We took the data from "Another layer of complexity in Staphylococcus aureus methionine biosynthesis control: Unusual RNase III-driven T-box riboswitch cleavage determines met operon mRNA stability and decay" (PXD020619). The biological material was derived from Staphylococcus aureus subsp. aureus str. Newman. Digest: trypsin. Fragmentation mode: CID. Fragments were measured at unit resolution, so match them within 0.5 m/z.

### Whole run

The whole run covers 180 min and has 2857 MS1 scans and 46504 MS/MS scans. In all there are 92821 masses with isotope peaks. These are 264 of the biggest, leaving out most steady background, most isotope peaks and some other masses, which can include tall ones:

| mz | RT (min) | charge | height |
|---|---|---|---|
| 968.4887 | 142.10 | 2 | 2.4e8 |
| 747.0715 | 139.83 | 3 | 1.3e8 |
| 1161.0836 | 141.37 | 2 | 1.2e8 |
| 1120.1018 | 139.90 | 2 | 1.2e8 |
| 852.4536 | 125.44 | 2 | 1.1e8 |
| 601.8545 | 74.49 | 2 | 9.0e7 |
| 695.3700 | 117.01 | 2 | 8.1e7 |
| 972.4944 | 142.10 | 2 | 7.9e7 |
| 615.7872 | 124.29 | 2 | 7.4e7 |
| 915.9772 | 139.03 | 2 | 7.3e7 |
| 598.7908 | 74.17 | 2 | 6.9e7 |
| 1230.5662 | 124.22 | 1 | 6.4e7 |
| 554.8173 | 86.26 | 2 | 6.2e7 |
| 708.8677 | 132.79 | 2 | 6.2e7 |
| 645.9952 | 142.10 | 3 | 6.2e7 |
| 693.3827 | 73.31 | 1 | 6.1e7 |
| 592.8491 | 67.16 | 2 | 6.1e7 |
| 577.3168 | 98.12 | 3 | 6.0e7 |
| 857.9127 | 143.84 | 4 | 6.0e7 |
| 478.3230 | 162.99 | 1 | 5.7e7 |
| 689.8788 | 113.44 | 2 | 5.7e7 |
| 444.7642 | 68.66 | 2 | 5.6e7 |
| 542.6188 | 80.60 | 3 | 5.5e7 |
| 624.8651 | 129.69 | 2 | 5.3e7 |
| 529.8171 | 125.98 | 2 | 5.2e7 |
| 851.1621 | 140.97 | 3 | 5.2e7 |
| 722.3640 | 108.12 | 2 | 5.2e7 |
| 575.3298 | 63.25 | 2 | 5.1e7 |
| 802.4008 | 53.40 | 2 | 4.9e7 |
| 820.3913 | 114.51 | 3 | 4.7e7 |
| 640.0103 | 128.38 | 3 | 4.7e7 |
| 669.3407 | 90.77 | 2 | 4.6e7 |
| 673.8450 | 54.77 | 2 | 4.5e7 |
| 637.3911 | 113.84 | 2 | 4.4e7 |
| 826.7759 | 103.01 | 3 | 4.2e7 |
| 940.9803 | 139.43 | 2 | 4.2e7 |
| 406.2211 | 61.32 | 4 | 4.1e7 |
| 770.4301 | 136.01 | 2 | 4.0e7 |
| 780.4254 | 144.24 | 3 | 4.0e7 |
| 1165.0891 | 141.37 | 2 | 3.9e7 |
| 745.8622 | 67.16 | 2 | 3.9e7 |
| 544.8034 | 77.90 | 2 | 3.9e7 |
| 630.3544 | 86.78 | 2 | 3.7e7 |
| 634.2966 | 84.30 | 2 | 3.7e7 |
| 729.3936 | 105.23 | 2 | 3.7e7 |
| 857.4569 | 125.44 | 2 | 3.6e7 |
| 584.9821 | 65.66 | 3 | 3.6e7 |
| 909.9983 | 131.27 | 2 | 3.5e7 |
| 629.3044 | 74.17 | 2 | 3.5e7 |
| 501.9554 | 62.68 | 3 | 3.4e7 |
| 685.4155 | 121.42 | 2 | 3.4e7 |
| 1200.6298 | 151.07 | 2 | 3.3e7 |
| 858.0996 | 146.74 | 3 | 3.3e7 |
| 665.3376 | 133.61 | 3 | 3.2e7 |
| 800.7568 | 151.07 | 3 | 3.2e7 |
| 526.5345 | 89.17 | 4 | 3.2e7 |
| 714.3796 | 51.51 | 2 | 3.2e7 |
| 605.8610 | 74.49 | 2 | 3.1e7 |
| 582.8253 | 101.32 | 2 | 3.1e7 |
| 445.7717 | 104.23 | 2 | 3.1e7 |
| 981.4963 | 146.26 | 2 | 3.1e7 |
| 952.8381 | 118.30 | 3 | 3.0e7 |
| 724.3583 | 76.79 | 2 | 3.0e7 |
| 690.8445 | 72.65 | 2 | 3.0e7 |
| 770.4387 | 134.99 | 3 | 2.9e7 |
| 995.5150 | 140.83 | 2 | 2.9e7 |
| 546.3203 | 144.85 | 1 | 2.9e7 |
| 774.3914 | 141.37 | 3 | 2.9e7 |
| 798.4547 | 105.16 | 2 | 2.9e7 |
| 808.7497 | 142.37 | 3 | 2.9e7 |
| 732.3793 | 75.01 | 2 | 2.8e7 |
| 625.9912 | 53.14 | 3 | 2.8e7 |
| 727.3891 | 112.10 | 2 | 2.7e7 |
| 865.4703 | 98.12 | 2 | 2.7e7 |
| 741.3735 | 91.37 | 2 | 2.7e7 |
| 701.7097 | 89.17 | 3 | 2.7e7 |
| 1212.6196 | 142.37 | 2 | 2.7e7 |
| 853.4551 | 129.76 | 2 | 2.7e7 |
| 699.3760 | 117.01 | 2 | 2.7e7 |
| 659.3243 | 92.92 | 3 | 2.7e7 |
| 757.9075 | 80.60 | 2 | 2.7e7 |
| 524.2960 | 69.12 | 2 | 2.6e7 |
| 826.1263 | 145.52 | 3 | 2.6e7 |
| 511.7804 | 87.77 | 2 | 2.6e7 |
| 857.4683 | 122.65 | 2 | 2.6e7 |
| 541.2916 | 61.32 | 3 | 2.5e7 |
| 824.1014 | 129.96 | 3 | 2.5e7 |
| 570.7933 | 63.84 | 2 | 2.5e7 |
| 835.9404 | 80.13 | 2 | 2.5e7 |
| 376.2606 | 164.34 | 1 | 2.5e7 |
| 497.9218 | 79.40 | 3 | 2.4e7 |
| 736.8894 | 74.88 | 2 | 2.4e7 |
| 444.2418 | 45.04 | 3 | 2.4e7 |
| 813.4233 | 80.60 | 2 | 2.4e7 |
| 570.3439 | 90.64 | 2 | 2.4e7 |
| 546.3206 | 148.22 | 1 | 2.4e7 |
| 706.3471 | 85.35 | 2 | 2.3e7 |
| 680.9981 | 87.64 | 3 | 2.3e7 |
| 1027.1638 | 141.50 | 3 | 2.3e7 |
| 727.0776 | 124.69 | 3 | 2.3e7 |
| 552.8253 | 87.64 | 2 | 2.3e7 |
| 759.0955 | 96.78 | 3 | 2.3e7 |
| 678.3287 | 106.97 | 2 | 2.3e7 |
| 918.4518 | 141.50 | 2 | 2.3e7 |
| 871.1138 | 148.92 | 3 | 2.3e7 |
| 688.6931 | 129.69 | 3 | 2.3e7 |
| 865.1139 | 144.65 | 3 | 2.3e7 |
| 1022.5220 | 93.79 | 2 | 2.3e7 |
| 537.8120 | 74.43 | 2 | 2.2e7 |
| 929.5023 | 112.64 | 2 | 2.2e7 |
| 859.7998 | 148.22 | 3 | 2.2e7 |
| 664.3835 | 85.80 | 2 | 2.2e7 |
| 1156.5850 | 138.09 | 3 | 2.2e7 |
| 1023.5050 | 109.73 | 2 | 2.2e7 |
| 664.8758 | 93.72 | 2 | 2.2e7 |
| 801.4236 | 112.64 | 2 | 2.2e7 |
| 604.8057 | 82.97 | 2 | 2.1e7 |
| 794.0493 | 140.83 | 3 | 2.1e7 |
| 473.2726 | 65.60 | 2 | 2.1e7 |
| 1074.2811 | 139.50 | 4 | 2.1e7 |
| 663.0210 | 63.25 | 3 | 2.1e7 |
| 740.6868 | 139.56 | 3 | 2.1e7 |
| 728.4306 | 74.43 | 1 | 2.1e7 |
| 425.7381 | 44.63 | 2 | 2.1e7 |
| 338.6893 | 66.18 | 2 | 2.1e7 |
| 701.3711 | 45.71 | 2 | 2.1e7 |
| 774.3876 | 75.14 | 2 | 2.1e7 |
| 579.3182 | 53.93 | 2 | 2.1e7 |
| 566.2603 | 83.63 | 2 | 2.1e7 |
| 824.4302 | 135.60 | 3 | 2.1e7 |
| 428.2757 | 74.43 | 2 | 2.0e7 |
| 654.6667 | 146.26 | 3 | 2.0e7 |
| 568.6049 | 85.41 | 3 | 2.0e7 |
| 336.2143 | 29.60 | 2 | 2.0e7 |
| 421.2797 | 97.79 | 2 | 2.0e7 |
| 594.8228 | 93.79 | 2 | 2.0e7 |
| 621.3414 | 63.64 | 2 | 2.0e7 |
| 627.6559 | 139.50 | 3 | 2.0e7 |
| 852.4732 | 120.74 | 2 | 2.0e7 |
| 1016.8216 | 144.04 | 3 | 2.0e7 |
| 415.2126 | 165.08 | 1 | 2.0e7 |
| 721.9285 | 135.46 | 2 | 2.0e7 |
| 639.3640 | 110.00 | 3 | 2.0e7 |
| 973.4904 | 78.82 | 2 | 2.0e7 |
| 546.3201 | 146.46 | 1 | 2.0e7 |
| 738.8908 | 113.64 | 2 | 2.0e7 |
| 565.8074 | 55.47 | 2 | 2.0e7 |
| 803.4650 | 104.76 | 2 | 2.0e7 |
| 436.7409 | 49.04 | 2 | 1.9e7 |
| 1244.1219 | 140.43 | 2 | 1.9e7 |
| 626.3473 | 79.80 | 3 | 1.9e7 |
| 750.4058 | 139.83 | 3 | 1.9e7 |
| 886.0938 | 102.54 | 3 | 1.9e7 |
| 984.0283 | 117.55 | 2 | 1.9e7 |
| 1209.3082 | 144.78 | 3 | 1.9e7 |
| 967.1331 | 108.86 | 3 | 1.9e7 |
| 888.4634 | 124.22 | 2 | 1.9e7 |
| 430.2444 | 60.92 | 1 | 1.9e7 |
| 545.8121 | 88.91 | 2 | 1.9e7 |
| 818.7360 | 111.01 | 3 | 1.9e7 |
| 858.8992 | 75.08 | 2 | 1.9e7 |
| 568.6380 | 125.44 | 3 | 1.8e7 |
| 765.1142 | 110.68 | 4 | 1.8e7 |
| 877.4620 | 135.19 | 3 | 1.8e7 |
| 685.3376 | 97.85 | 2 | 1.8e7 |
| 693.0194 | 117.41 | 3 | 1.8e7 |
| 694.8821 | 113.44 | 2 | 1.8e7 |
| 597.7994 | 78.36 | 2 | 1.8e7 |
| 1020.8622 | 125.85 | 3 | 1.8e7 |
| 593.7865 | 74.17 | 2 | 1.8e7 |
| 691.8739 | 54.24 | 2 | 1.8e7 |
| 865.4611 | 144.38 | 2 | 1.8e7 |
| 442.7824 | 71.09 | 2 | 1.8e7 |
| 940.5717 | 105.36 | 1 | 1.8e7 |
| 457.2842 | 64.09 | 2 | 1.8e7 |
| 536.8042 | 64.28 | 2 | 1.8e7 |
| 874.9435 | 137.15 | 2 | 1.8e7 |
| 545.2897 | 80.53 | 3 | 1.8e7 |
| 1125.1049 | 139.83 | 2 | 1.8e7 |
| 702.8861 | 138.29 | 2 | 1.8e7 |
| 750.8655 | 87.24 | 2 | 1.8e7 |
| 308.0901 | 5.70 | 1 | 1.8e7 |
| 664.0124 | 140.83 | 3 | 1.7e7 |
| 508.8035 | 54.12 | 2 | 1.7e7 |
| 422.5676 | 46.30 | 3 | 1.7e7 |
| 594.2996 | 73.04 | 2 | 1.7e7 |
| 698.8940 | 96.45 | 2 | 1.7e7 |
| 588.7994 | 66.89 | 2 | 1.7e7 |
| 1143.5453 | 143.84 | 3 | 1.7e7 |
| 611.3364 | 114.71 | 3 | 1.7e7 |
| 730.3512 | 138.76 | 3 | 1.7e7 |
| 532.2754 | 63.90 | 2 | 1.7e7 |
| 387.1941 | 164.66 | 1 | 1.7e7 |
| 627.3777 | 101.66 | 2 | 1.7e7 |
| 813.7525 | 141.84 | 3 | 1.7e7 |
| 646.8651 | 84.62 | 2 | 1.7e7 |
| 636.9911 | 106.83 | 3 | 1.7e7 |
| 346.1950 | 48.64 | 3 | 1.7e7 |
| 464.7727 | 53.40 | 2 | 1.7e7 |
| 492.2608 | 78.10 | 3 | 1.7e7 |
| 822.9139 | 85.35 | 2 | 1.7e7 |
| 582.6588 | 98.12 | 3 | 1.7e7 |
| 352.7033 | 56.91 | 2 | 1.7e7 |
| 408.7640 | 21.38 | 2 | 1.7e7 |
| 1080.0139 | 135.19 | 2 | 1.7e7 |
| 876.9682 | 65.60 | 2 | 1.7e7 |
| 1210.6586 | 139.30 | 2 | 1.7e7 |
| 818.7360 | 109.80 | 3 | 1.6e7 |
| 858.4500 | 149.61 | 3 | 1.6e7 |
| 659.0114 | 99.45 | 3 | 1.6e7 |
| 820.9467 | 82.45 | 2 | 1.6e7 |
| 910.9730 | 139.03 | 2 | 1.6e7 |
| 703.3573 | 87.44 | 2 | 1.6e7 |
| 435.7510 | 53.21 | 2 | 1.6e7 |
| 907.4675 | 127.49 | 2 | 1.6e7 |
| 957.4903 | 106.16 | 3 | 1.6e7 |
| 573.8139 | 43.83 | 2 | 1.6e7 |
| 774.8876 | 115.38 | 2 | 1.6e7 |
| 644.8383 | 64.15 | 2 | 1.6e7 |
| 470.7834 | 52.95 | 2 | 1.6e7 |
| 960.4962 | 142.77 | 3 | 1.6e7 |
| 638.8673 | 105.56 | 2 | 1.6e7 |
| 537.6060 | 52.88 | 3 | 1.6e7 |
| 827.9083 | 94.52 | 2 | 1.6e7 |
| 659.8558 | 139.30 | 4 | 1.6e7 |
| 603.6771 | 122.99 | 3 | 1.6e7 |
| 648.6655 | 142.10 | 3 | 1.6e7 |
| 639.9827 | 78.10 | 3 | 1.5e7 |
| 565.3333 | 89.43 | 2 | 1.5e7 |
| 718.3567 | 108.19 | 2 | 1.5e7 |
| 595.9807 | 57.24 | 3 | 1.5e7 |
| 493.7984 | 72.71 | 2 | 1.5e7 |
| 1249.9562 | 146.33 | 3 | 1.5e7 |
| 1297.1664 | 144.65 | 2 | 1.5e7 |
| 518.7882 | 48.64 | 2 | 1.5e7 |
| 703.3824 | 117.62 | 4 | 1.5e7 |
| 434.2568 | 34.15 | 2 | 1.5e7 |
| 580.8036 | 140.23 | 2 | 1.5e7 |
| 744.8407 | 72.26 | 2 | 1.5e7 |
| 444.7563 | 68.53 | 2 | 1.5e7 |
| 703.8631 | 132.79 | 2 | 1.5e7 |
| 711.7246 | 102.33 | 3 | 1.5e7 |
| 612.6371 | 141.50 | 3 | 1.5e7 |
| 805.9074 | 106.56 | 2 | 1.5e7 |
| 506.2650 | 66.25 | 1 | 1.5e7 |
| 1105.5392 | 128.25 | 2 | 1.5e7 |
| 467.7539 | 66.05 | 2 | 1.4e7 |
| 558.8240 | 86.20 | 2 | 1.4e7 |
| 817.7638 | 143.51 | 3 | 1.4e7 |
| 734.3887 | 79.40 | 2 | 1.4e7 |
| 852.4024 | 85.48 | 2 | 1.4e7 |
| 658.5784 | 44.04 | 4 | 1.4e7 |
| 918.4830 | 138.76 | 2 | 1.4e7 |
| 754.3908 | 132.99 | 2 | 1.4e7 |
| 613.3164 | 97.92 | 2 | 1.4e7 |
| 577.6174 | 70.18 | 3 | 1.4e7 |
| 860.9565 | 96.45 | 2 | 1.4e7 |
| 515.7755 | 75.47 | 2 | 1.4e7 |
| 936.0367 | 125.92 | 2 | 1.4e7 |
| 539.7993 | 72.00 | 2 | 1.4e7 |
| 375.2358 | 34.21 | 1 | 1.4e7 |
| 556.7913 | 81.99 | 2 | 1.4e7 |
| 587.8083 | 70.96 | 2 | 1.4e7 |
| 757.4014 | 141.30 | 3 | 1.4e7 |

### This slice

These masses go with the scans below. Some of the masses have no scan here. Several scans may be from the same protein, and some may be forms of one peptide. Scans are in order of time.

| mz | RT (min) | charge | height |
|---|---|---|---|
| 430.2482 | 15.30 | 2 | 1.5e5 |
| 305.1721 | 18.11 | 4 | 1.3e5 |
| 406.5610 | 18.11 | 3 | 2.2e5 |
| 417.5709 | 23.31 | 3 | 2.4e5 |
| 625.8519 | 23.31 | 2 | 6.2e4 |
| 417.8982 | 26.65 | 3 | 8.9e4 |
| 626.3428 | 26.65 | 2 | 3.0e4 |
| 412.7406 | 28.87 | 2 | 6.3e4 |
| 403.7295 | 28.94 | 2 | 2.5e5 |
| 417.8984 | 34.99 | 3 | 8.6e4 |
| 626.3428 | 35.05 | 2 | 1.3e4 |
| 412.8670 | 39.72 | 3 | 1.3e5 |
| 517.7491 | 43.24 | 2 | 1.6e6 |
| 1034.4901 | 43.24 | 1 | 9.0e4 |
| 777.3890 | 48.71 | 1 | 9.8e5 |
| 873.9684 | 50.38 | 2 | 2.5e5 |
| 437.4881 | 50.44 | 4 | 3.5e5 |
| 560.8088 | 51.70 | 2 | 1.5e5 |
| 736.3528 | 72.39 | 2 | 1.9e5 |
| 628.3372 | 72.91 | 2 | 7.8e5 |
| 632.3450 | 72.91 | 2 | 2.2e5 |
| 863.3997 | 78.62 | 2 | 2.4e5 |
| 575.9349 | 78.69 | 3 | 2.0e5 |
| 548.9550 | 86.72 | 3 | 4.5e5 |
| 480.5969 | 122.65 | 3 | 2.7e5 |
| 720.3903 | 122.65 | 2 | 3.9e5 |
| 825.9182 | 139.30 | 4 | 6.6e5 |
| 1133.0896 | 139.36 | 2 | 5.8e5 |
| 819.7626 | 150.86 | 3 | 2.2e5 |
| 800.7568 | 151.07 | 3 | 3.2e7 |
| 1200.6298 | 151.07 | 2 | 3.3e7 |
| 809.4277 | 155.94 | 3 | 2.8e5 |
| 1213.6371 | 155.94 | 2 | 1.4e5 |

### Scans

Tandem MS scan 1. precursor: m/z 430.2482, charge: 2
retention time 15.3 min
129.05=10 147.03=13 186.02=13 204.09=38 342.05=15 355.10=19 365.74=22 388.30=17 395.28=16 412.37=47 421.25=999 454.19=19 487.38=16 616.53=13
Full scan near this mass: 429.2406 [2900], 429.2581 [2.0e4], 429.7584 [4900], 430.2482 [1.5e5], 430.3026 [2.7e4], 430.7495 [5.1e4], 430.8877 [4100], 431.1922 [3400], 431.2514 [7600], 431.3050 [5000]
Hits:
- ENEVIKK | 0.99
Labelled peaks: 365.74 (y6++), 421.25 (precursor-H2O++)

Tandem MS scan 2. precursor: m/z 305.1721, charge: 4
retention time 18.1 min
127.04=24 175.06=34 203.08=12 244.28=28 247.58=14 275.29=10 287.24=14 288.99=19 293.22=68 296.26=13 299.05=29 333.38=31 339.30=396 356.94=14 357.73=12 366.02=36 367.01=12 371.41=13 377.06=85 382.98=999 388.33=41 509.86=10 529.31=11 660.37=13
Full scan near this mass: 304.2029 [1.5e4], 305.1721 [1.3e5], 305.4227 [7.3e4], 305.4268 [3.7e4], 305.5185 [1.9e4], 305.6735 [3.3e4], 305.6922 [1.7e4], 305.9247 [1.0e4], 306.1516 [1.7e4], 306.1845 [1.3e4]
Hits:
- AMRENEVIKK | 0.99
Labelled peaks: 388.33 (y3), 339.30 (y8+++), 382.98 (y9+++), 377.06 (y9-H2O+++), 175.06 (a2)

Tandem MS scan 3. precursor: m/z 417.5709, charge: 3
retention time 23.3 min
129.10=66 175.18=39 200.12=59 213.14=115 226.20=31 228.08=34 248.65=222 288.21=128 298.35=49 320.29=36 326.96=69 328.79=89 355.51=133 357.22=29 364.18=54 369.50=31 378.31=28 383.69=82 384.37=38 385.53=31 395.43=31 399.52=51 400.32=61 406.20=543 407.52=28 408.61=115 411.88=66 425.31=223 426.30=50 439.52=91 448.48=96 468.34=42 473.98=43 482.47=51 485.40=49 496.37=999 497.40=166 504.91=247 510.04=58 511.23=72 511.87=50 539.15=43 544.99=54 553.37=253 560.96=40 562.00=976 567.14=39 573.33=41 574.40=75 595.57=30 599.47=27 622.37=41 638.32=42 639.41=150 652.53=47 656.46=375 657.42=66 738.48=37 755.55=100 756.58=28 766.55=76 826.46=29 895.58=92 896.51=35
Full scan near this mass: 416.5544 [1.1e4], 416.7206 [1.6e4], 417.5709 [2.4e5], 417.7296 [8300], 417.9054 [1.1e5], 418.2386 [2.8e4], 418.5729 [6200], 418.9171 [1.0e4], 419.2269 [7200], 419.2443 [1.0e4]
Hits:
- KNIENGVAHIR | 0.99
Labelled peaks: 175.18 (y1), 288.21 (y2), 425.31 (y3), 213.14 (y3++), 496.37 (y4), 248.65 (y4++), 595.57 (y5), 298.35 (y5++), 652.53 (y6), 326.96 (y6++), 766.55 (y7), 383.69 (y7++), 895.58 (y8), 448.48 (y8++), 504.91 (y9++), 562.00 (y10++), 485.40 (b4), 599.47 (b5), 656.46 (b6), 328.79 (b6++), 755.55 (b7), 378.31 (b7++), 826.46 (b8), 482.47 (b9++), 439.52 (y8-H2O++), 226.20 (b2-NH3), 468.34 (b4-NH3), 639.41 (b6-NH3), 738.48 (b7-NH3), 426.30 (y3 isotope), 497.40 (y4 isotope), 657.42 (b6 isotope), 756.58 (b7 isotope), 896.51 (y8 isotope)

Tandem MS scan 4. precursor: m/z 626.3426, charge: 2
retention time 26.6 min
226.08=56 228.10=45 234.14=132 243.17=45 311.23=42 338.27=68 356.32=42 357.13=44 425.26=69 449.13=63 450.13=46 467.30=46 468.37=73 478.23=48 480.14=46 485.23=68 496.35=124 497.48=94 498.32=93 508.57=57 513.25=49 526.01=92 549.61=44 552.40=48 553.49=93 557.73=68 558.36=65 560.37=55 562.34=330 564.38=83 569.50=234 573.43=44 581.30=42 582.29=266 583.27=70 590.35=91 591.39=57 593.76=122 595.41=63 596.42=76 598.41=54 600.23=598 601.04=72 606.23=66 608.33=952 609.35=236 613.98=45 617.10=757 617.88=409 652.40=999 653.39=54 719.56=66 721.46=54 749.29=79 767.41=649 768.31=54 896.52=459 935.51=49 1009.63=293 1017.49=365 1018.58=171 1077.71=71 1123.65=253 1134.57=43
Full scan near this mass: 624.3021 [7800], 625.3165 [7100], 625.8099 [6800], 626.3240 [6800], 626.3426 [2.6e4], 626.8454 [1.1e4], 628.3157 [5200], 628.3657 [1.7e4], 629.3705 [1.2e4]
Relative to scan 3, the neutral mass is about 0.98 Da heavier. Shared peaks include scan 3's b4, y3, y4, y5, y6 and y10++.
Hits:
- KNIEN[+0.9840]GVAHIR | 0.99
Labelled peaks: 425.26 (y3), 496.35 (y4), 595.41 (y5), 652.40 (y6), 767.41 (y7), 896.52 (y8), 1009.63 (y9), 1123.65 (y10), 562.34 (y10++), 243.17 (b2), 356.32 (b3), 485.23 (b4), 600.23 (b5), 1077.71 (b10), 478.23 (y4-H2O), 553.49 (y10-H2O++), 226.08 (b2-NH3), 338.27 (b3-H2O), 467.30 (b4-H2O), 468.37 (b4-NH3), 582.29 (b5-H2O), 617.10 (precursor-H2O++), 601.04 (b5 isotope), 653.39 (y6 isotope), 768.31 (y7 isotope)

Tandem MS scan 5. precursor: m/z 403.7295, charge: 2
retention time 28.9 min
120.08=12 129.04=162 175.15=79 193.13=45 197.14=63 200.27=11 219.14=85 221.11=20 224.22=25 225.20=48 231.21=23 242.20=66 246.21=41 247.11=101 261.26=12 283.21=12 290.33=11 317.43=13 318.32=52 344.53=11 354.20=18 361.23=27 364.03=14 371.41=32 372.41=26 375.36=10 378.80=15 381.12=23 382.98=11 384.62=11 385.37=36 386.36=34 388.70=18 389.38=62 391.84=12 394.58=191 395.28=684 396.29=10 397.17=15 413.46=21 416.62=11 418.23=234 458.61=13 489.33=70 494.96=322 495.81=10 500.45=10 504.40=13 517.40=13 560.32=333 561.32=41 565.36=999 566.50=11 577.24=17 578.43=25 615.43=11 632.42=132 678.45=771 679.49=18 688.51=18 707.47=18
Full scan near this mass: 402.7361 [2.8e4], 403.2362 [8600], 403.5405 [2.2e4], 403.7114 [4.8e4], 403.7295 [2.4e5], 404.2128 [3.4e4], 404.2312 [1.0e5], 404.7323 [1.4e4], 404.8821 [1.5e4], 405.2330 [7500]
Hits:
- KLFGADR | 0.99
Labelled peaks: 175.15 (y1), 418.23 (y4), 565.36 (y5), 678.45 (y6), 242.20 (b2), 389.38 (b3), 632.42 (b6), 224.22 (b2-H2O), 225.20 (b2-NH3), 371.41 (b3-H2O), 489.33 (a5), 394.58 (precursor-H2O++), 566.50 (y5 isotope), 679.49 (y6 isotope)

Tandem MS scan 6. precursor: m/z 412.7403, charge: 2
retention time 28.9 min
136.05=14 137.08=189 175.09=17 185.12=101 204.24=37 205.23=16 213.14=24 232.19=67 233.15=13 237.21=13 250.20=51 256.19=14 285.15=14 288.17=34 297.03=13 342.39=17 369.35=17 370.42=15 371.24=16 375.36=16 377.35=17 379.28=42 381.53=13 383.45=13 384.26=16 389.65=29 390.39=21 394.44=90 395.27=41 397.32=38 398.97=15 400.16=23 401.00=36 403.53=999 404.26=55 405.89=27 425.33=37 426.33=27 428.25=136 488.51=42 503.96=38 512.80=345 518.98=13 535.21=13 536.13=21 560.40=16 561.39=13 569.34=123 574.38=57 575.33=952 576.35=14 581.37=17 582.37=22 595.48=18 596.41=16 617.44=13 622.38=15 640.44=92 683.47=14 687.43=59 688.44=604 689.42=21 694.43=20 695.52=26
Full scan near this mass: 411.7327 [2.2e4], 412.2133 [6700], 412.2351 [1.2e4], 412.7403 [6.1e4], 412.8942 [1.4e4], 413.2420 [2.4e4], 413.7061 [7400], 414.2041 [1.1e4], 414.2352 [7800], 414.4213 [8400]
Hits:
- K[+8.0142]LFGADR[+10.0083] | 0.99
Labelled peaks: 185.12 (y1), 428.25 (y4), 575.33 (y5), 288.17 (y5++), 688.44 (y6), 250.20 (b2), 397.32 (b3), 640.44 (b6), 232.19 (b2-H2O), 379.28 (b3-H2O), 403.53 (precursor-H2O++), 576.35 (y5 isotope), 689.42 (y6 isotope)

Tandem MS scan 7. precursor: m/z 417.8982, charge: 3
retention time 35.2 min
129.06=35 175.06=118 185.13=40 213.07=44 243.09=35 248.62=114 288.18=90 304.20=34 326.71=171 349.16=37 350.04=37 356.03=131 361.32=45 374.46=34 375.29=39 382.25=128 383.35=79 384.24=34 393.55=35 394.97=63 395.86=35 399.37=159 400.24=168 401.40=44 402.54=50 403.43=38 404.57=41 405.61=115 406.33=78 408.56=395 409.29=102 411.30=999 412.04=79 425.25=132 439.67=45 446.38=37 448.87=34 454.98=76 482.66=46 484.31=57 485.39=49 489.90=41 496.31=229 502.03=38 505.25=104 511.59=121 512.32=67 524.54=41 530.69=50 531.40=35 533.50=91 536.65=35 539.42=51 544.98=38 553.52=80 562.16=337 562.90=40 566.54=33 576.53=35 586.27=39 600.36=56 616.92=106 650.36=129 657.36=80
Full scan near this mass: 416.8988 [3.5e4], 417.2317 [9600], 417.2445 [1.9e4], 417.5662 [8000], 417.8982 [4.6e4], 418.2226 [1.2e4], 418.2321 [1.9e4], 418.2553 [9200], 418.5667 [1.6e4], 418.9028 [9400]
Same neutral mass as scan 4, in a different charge state, but 9 min later. Recurring here: scan 4's b2, b5, y3, y4 and y10++.
Hits:
- KNIEN[+0.9840]GVAHIR | 0.99
Labelled peaks: 175.06 (y1), 288.18 (y2), 425.25 (y3), 496.31 (y4), 248.62 (y4++), 326.71 (y6++), 505.25 (y9++), 562.16 (y10++), 243.09 (b2), 600.36 (b5), 657.36 (b6)

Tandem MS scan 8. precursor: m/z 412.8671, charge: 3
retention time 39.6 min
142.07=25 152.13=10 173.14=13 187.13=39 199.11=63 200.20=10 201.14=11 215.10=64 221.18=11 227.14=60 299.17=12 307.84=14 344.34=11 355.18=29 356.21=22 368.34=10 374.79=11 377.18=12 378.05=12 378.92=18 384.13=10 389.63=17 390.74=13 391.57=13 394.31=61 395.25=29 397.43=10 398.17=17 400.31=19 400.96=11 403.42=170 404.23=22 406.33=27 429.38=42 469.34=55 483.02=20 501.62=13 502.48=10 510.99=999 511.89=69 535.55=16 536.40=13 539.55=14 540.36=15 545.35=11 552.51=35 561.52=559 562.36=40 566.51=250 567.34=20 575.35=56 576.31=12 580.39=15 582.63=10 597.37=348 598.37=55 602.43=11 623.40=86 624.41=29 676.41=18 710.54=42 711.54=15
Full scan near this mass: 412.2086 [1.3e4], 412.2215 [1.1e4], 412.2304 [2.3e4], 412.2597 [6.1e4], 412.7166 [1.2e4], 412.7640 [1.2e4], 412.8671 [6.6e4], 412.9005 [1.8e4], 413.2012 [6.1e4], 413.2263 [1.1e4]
Hits:
- ITESEDMQRK | 0.30
Labelled peaks: 215.10 (b2), 187.13 (a2), 403.42 (b7++ or y6++)

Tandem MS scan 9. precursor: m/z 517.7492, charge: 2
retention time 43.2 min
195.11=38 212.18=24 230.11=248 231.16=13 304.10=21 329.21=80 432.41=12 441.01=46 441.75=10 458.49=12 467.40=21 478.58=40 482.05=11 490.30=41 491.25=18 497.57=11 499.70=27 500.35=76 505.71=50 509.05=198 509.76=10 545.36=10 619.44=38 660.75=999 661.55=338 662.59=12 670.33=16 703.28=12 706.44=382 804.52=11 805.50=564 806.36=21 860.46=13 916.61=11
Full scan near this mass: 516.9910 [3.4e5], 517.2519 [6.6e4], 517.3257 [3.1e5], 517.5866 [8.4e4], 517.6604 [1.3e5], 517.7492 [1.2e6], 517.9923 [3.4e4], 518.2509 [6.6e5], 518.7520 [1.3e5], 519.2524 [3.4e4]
Hits:
- TQVSEWER | 0.99
Labelled peaks: 304.10 (y2), 490.30 (y3), 619.44 (y4), 706.44 (y5), 805.50 (y6), 467.40 (y7++), 230.11 (b2), 329.21 (b3), 545.36 (b5), 860.46 (b7), 212.18 (b2-H2O), 509.05 (precursor-H2O++), 491.25 (y3 isotope), 806.36 (y6 isotope)

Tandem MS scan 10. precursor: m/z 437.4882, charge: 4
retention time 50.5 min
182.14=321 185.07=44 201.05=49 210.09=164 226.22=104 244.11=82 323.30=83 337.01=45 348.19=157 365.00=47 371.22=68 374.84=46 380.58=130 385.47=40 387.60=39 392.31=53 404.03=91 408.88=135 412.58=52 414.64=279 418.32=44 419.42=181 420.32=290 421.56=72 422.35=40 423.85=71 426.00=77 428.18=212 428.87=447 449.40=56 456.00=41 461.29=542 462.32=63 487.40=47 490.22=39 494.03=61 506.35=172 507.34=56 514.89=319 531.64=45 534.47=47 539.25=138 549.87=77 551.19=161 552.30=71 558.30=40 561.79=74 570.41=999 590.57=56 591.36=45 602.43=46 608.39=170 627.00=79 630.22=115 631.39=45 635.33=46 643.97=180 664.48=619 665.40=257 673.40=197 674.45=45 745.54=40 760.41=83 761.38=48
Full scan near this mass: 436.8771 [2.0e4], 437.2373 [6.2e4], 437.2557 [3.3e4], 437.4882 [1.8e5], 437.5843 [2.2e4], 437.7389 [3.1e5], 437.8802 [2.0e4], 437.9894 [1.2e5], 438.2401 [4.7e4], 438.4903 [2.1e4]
Hits:
- KALGNHIYNQFINSK | 0.99
Labelled peaks: 348.19 (y3), 461.29 (y4), 608.39 (y5), 449.40 (b8++), 506.35 (b9++), 570.41 (b10++), 643.97 (b11++), 182.14 (b2-H2O), 462.32 (y4 isotope)

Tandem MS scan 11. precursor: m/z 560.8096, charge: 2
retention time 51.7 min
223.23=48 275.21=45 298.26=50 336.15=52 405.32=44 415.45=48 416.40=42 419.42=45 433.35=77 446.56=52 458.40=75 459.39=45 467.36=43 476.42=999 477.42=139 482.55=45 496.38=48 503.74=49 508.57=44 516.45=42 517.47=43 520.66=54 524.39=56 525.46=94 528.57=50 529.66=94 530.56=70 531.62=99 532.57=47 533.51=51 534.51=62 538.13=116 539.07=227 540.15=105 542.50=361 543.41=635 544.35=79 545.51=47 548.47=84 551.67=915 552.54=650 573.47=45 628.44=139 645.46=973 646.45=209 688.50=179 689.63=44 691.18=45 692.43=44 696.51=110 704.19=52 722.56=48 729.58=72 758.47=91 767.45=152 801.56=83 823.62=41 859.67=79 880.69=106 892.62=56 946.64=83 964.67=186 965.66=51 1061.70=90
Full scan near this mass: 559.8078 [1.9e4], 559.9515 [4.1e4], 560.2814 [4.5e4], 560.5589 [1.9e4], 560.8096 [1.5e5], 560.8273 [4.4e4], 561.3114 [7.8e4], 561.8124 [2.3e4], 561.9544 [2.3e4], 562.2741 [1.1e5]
Hits:
- RYIPDITSR | 0.99
Labelled peaks: 476.42 (y4), 688.50 (y6), 801.56 (y7), 964.67 (y8), 433.35 (b3), 645.46 (b5), 758.47 (b6), 859.67 (b7), 946.64 (b8), 458.40 (y4-H2O), 573.47 (y5-H2O), 415.45 (b3-H2O), 628.44 (b5-NH3), 405.32 (a3), 551.67 (precursor-H2O++), 477.42 (y4 isotope), 646.45 (b5 isotope), 689.63 (y6 isotope), 965.66 (y8 isotope)

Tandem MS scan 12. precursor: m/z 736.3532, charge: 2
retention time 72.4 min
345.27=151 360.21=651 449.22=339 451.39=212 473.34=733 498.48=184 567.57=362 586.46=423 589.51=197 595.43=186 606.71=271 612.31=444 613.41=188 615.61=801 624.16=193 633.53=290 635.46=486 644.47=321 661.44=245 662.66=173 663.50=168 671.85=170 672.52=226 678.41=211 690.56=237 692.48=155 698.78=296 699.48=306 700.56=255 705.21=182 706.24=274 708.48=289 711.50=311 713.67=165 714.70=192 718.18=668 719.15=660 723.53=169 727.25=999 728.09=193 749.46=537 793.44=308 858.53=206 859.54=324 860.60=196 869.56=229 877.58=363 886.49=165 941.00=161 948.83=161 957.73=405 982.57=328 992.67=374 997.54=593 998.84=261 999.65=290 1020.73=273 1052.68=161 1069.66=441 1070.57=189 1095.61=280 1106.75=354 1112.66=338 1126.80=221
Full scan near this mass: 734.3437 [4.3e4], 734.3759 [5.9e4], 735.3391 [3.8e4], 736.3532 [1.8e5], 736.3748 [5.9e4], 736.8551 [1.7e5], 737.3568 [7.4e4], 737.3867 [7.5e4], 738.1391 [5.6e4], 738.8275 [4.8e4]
Hits:
- MAYNDQYIIGQR | 0.99
Labelled peaks: 360.21 (y3), 473.34 (y4), 586.46 (y5), 749.46 (y6), 877.58 (y7), 992.67 (y8), 1106.75 (y9), 635.46 (y10++), 595.43 (b5), 723.53 (b6), 886.49 (b7), 999.65 (b8), 1112.66 (b9), 705.21 (b6-H2O), 706.24 (b6-NH3), 1095.61 (b9-NH3), 727.25 (precursor-H2O++)

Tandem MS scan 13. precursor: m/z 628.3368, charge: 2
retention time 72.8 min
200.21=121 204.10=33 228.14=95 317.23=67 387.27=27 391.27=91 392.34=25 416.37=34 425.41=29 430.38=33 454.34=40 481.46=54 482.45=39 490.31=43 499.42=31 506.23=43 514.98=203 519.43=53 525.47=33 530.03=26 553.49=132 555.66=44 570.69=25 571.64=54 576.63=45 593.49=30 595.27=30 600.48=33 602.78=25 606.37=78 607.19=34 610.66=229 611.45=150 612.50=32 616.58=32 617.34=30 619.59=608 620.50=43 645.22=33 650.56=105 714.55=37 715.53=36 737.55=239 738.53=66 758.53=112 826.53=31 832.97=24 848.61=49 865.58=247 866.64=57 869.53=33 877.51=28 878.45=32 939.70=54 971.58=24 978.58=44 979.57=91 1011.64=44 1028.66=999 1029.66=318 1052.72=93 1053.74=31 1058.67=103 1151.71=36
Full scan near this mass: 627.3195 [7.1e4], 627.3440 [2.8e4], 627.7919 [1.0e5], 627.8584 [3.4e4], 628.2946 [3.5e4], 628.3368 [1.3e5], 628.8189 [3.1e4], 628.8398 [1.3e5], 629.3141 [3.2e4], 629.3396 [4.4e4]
Hits:
- NIYQSGYILGK | 0.99
Labelled peaks: 204.10 (y2), 317.23 (y3), 430.38 (y4), 593.49 (y5), 650.56 (y6), 737.55 (y7), 865.58 (y8), 1028.66 (y9), 514.98 (y9++), 228.14 (b2), 391.27 (b3), 519.43 (b4), 606.37 (b5), 826.53 (b7), 939.70 (b8), 1052.72 (b9), 848.61 (y8-NH3), 1011.64 (y9-NH3), 200.21 (a2), 619.59 (precursor-H2O++), 392.34 (b3 isotope), 607.19 (b5 isotope), 738.53 (y7 isotope), 866.64 (y8 isotope), 1029.66 (y9 isotope), 1053.74 (b9 isotope)

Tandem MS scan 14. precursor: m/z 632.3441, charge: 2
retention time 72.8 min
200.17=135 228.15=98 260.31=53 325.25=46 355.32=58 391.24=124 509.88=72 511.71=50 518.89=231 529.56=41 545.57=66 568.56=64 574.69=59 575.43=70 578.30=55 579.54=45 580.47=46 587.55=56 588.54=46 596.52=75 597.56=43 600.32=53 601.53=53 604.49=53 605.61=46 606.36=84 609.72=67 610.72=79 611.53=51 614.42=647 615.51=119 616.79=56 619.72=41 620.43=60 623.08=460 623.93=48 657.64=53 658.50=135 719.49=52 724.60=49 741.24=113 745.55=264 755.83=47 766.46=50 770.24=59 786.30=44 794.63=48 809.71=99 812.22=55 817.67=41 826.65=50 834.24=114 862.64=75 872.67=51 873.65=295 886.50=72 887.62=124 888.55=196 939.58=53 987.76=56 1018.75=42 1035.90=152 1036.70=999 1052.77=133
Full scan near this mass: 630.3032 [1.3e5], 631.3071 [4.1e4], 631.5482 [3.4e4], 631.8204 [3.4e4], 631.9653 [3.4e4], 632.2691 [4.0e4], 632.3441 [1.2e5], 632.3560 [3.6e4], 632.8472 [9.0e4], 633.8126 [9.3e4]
Against scan 13, the neutral mass is about 8.01 Da heavier. The peaks in common include scan 13's b2, b3, b5, b7, b8 and b9. Moved by the same mass: scan 13's y3 to 325.25, y6 to 658.50, y7 to 745.55, y8 to 873.65, y9 to 1036.70.
Hits:
- NIYQSGYILGK[+8.0142] | 0.99
Labelled peaks: 325.25 (y3), 658.50 (y6), 745.55 (y7), 873.65 (y8), 1036.70 (y9), 518.89 (y9++), 228.15 (b2), 391.24 (b3), 606.36 (b5), 826.65 (b7), 939.58 (b8), 1052.77 (b9), 1018.75 (y9-H2O), 200.17 (a2), 623.08 (precursor-H2O++)

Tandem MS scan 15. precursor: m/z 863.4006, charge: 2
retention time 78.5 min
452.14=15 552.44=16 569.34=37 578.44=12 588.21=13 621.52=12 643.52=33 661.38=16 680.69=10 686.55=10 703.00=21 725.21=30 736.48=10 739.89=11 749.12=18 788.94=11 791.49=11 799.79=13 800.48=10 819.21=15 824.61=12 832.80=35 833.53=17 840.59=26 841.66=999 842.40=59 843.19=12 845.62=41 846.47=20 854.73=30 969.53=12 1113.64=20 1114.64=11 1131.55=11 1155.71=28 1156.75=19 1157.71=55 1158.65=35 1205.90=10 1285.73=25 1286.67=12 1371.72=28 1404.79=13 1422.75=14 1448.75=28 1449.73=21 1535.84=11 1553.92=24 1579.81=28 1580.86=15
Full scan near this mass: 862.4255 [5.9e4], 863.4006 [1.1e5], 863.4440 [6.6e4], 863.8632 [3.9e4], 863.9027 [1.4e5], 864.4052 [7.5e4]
Hits:
- [+26.0157]-TQVSEWERDQYMK | 0.85
Labelled peaks: 569.34 (y4), 840.59 (y6), 1155.71 (y8), 1371.72 (y10), 1157.71 (b9), 1285.73 (b10), 1448.75 (b11), 1579.81 (b12), 854.73 (precursor-H2O++), 1156.75 (y8 isotope), 1158.65 (b9 isotope), 1286.67 (b10 isotope), 1449.73 (b11 isotope)

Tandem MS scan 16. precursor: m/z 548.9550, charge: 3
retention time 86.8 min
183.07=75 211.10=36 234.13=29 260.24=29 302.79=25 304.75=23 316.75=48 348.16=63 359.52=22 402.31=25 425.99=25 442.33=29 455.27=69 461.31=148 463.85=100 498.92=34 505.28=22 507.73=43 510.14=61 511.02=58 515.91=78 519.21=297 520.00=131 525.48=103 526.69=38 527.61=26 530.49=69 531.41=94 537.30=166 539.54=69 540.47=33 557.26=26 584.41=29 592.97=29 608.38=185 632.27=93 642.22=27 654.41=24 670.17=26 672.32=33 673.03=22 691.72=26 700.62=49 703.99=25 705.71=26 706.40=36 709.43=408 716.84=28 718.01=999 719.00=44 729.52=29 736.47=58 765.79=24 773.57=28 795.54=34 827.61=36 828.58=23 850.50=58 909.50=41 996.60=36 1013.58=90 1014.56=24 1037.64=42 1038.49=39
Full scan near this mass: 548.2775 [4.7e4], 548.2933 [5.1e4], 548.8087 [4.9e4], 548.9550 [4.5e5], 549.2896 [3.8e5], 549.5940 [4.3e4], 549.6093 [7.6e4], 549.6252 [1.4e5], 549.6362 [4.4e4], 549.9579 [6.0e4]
Against scan 10, this peptide measures about 102.08 Da lighter. Recurring here: that scan's y3, y4 and y5. Moved by the same mass, divided by the ion's charge: scan 10's b9++ to 455.27 (b8++ here), b11++ to 592.97 (b10++ here).
Hits:
- [+26.0157]-ALGNHIYNQFINSK | 0.85
Labelled peaks: 234.13 (y2), 348.16 (y3), 461.31 (y4), 608.38 (y5), 736.47 (y6), 850.50 (y7), 1013.58 (y8), 718.01 (y12++), 211.10 (b2), 795.54 (b7), 909.50 (b8), 455.27 (b8++), 1037.64 (b9), 592.97 (b10++), 706.40 (b12++), 519.21 (b5 or b9++), 632.27 (y10++ or b6), 1014.56 (y8 isotope)

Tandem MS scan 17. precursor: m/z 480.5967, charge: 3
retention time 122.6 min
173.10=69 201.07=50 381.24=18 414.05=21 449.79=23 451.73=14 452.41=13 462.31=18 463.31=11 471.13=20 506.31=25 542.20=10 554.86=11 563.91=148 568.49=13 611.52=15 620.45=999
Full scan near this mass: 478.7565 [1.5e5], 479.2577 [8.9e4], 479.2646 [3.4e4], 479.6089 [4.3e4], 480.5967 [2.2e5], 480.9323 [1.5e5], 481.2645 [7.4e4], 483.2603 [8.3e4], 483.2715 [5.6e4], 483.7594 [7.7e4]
Hits:
- SLLDIASHDLKDI | 0.90
Labelled peaks: 449.79 (y8++), 506.31 (y9++), 563.91 (y10++), 620.45 (y11++), 201.07 (b2), 173.10 (a2)

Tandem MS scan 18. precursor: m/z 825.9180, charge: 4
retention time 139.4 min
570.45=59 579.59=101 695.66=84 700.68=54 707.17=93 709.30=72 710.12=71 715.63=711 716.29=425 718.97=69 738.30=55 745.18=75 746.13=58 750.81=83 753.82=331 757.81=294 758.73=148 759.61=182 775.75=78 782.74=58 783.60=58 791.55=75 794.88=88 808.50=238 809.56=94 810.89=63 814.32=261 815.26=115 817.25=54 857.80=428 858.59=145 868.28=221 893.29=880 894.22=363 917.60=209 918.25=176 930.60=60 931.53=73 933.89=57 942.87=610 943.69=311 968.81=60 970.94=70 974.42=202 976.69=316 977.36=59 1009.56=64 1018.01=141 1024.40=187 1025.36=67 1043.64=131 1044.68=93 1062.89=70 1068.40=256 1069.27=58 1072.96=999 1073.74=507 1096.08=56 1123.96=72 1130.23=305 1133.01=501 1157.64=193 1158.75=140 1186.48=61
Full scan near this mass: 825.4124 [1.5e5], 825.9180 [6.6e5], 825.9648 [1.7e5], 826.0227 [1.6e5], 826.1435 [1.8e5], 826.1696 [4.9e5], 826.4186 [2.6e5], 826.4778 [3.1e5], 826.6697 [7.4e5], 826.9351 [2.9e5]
Hits:
- FKVPEDDVLNPYVASITDAIYFAKPNMDK | 0.90
Labelled peaks: 857.80 (y15++), 893.29 (y16++), 942.87 (y17++), 1024.40 (y18++), 1072.96 (y19++), 715.63 (y19+++), 753.82 (y20+++), 716.29 (b6), 930.60 (b8), 1043.64 (b9), 1157.64 (b10), 579.59 (b10++), 794.88 (b14++), 814.32 (b7-NH3 or y14++), 1044.68 (b9 isotope), 1158.75 (b10 isotope)

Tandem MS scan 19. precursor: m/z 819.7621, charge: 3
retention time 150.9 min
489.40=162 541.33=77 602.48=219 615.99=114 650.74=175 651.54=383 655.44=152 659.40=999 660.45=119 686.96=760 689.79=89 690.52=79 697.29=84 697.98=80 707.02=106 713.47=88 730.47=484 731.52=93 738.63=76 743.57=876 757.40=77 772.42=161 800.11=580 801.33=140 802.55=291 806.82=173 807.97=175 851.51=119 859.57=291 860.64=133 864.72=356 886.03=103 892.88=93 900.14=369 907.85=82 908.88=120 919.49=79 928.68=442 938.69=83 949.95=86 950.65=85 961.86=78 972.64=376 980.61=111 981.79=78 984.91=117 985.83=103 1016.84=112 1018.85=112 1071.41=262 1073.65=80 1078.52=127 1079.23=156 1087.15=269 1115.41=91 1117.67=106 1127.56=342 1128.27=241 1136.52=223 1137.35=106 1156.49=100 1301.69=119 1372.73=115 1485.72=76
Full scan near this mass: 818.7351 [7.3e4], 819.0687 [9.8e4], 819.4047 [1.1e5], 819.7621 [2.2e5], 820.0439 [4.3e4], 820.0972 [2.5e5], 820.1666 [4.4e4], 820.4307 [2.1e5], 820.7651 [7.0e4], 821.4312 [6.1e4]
Hits:
- SVDPAANPYMALAAILEAGLD[+57.0215]GIK | 0.55
- SVDPAANPYMALAAILEAGLDGIK[+57.0215] | 0.20
The peaks do not settle the modification site.
Labelled peaks for the first candidate: 489.40 (y4), 602.48 (y5), 659.40 (y6), 730.47 (y7), 859.57 (y8), 972.64 (y9), 1136.52 (y22++), 541.33 (b6), 655.44 (b7), 1117.67 (b11), 615.99 (b12++), 1301.69 (b13), 651.54 (b13++), 1372.73 (b14), 686.96 (b14++), 1485.72 (b15), 743.57 (b15++), 800.11 (b16++), 864.72 (b17++), 900.14 (b18++), 928.68 (b19++), 1071.41 (b21++), 1156.49 (b23++), 713.47 (y7-NH3), 919.49 (b19-H2O++), 660.45 (y6 isotope), 731.52 (y7 isotope), 860.64 (y8 isotope)

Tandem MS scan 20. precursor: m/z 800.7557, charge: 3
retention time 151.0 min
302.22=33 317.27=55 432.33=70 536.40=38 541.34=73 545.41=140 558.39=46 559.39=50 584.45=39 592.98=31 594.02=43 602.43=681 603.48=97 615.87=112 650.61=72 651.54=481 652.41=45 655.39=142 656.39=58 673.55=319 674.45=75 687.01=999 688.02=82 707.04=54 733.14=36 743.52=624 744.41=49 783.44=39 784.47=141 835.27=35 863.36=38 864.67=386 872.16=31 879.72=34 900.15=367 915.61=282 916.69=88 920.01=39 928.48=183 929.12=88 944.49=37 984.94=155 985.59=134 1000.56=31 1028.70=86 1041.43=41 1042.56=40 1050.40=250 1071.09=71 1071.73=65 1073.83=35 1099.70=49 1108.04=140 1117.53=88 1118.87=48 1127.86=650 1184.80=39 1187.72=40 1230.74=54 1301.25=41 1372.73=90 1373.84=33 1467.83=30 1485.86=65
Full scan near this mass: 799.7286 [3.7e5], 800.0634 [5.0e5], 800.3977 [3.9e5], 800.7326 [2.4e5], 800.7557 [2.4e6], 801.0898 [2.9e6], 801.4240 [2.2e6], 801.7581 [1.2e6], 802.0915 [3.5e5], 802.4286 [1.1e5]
Hits:
- SVDPAANPYMALAAILEAGLDGIK | 0.99
Labelled peaks: 317.27 (y3), 432.33 (y4), 545.41 (y5), 602.43 (y6), 673.55 (y7), 915.61 (y9), 1028.70 (y10), 1099.70 (y11), 1050.40 (y21++), 1108.04 (y22++), 302.22 (b3), 541.34 (b6), 655.39 (b7), 1117.53 (b11), 1230.74 (b12), 615.87 (b12++), 651.54 (b13++), 1372.73 (b14), 687.01 (b14++), 864.67 (b17++), 900.15 (b18++), 928.48 (b19++), 984.94 (b20++), 1071.09 (b22++), 1127.86 (b23++), 584.45 (y6-H2O), 784.47 (y8-H2O), 743.52 (y15++ or b15++), 603.48 (y6 isotope), 674.45 (y7 isotope), 916.69 (y9 isotope), 1373.84 (b14 isotope)

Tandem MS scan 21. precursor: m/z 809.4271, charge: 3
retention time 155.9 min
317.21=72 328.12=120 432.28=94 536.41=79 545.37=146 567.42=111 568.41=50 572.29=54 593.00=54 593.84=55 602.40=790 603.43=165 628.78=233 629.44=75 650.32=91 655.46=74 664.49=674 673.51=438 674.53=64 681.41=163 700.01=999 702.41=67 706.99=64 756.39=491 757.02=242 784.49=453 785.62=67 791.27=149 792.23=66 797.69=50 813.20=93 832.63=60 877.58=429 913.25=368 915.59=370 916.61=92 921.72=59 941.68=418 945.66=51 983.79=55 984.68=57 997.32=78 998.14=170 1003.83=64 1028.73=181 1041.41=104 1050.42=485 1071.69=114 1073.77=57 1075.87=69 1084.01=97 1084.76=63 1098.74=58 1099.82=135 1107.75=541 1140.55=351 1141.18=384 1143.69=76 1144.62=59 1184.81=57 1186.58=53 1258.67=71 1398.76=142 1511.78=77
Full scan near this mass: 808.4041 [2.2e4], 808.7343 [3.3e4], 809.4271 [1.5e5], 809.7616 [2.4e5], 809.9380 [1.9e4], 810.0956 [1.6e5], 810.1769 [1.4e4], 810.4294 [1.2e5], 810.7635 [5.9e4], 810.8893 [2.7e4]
Compared with scan 20, this peptide measures about 26.01 Da heavier. The peaks in common include that scan's y5, y6, y7, y9, y10, y11, y21++ and y22++. Moved by the same mass, divided by the ion's charge: scan 20's b3 to 328.12, b6 to 567.42, b7 to 681.41, b11 to 1143.69, b12++ to 628.78.
Hits:
- [+26.0157]-SVDPAANPYMALAAILEAGLDGIK | 0.85
Labelled peaks: 317.21 (y3), 432.28 (y4), 545.37 (y5), 602.40 (y6), 673.51 (y7), 915.59 (y9), 1028.73 (y10), 1099.82 (y11), 1050.42 (y21++), 1107.75 (y22++), 328.12 (b3), 567.42 (b6), 681.41 (b7), 1143.69 (b11), 628.78 (b12++), 664.49 (b13++), 1398.76 (b14), 700.01 (b14++), 1511.78 (b15), 756.39 (b15++), 813.20 (b16++), 877.58 (b17++), 913.25 (b18++), 941.68 (b19++), 998.14 (b20++), 1084.01 (b22++), 1140.55 (b23++), 784.49 (y8-H2O), 921.72 (y18-H2O++), 1041.41 (y21-H2O++), 1098.74 (y22-H2O++), 568.41 (b6 isotope), 603.43 (y6 isotope), 674.53 (y7 isotope), 785.62 (y8-H2O isotope), 916.61 (y9 isotope), 1144.62 (b11 isotope)

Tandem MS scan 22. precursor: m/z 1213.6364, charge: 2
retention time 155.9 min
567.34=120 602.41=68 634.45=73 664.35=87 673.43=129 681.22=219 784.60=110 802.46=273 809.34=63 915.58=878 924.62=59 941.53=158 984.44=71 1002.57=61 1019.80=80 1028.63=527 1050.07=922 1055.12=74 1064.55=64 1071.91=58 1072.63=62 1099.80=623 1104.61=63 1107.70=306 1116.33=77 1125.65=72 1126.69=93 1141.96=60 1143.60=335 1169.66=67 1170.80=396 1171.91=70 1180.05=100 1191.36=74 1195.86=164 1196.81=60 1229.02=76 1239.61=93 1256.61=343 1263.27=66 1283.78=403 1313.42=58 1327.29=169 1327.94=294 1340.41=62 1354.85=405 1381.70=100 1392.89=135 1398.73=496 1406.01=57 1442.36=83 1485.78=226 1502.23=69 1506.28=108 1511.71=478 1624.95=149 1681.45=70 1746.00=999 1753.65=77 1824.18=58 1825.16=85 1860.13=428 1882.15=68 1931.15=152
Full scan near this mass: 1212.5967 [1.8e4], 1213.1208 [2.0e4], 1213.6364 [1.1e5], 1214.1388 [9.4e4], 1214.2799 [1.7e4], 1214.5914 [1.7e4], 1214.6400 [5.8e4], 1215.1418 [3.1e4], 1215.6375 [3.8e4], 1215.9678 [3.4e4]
The same neutral mass as scan 21, in a different charge state and at about the same time. The peaks in common include that scan's b15, y6, y7, y9, y10, y11, y21++ and y22++.
Hits:
- [+26.0157]-SVDPAANPYMALAAILEAGLDGIK | 0.80
Labelled peaks: 602.41 (y6), 673.43 (y7), 802.46 (y8), 915.58 (y9), 1028.63 (y10), 1099.80 (y11), 1170.80 (y12), 1283.78 (y13), 1354.85 (y14), 1485.78 (y15), 1746.00 (y17), 1860.13 (y18), 1931.15 (y19), 1050.07 (y21++), 1107.70 (y22++), 567.34 (b6), 681.22 (b7), 941.53 (b9), 1072.63 (b10), 1143.60 (b11), 1256.61 (b12), 1398.73 (b14), 1511.71 (b15), 1624.95 (b16), 1825.16 (b18), 1882.15 (b19), 664.35 (b7-NH3), 1125.65 (b11-H2O), 1239.61 (b12-NH3), 1381.70 (b14-NH3), 1171.91 (y12 isotope)

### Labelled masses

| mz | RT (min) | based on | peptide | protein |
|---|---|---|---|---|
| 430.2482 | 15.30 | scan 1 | ENEVIKK | glnA |
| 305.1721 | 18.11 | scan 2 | AMRENEVIKK | glnA |
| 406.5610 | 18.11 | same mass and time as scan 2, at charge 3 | AMRENEVIKK | glnA |
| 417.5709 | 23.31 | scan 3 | KNIENGVAHIR | rpsK |
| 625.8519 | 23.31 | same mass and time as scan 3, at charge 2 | KNIENGVAHIR | rpsK |
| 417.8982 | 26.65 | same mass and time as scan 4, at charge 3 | KNIEN[+0.9840]GVAHIR | rpsK |
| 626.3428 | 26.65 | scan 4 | KNIEN[+0.9840]GVAHIR | rpsK |
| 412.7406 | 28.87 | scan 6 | K[+8.0142]LFGADR[+10.0083] | pheS |
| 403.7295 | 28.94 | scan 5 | KLFGADR | pheS |
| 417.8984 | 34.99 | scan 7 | KNIEN[+0.9840]GVAHIR | rpsK |
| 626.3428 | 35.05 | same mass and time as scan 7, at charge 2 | KNIEN[+0.9840]GVAHIR | rpsK |
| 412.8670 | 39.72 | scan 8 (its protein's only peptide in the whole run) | ITESEDMQRK (only a guess) | DUF87 domain-containing protein (A0A517KQ38), if the peptide is right (rests on one peptide) |
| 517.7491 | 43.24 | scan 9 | TQVSEWER | glnA |
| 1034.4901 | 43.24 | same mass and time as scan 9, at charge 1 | TQVSEWER | glnA |
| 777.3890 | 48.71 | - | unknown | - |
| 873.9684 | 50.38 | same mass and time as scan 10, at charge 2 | KALGNHIYNQFINSK | glnA |
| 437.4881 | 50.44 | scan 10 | KALGNHIYNQFINSK | glnA |
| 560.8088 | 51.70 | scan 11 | RYIPDITSR | polA |
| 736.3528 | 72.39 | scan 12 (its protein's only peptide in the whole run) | MAYNDQYIIGQR | Uncharacterized protein (A0A0H3K8W7) (rests on one peptide) |
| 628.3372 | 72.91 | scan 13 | NIYQSGYILGK | scrB |
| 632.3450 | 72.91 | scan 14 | NIYQSGYILGK[+8.0142] | scrB |
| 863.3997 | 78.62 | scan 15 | [+26.0157]-TQVSEWERDQYMK | glnA |
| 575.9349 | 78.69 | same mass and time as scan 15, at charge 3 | [+26.0157]-TQVSEWERDQYMK | glnA |
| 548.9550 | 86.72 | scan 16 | [+26.0157]-ALGNHIYNQFINSK | glnA |
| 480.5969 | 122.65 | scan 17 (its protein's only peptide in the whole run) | SLLDIASHDLKDI | Phi PV83 orf 10-like protein (A0A0Z0RIK8) (rests on one peptide) |
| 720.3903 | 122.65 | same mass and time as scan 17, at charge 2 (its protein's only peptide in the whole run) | SLLDIASHDLKDI | Phi PV83 orf 10-like protein (A0A0Z0RIK8) (rests on one peptide) |
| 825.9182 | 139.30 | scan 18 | FKVPEDDVLNPYVASITDAIYFAKPNMDK | polA |
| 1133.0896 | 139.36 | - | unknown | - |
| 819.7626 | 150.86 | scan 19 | SVDPAANPYMALAAILEAGLD[+57.0215]GIK (uncertain) | glnA, if the peptide is right |
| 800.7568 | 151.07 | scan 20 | SVDPAANPYMALAAILEAGLDGIK | glnA |
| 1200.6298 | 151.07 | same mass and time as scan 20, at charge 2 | SVDPAANPYMALAAILEAGLDGIK | glnA |
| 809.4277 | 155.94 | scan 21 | [+26.0157]-SVDPAANPYMALAAILEAGLDGIK | glnA |
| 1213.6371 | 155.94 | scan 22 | [+26.0157]-SVDPAANPYMALAAILEAGLDGIK (uncertain) | glnA, if the peptide is right |

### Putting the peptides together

- Scans 1, 2, 9, 10, 15, 16, 20 and 21: 7 peptides of Glutamine synthetase (glnA, P0A040). These scans cover residues 338-361, 400-423 and 432-444 of its 446 residues. Scans 19 and 22 may belong here too.
- Scans 11 and 18: 2 peptides of DNA polymerase I (polA, A0A0H3K8Y7). These scans cover residues 436-464 and 771-779 of its 876 residues.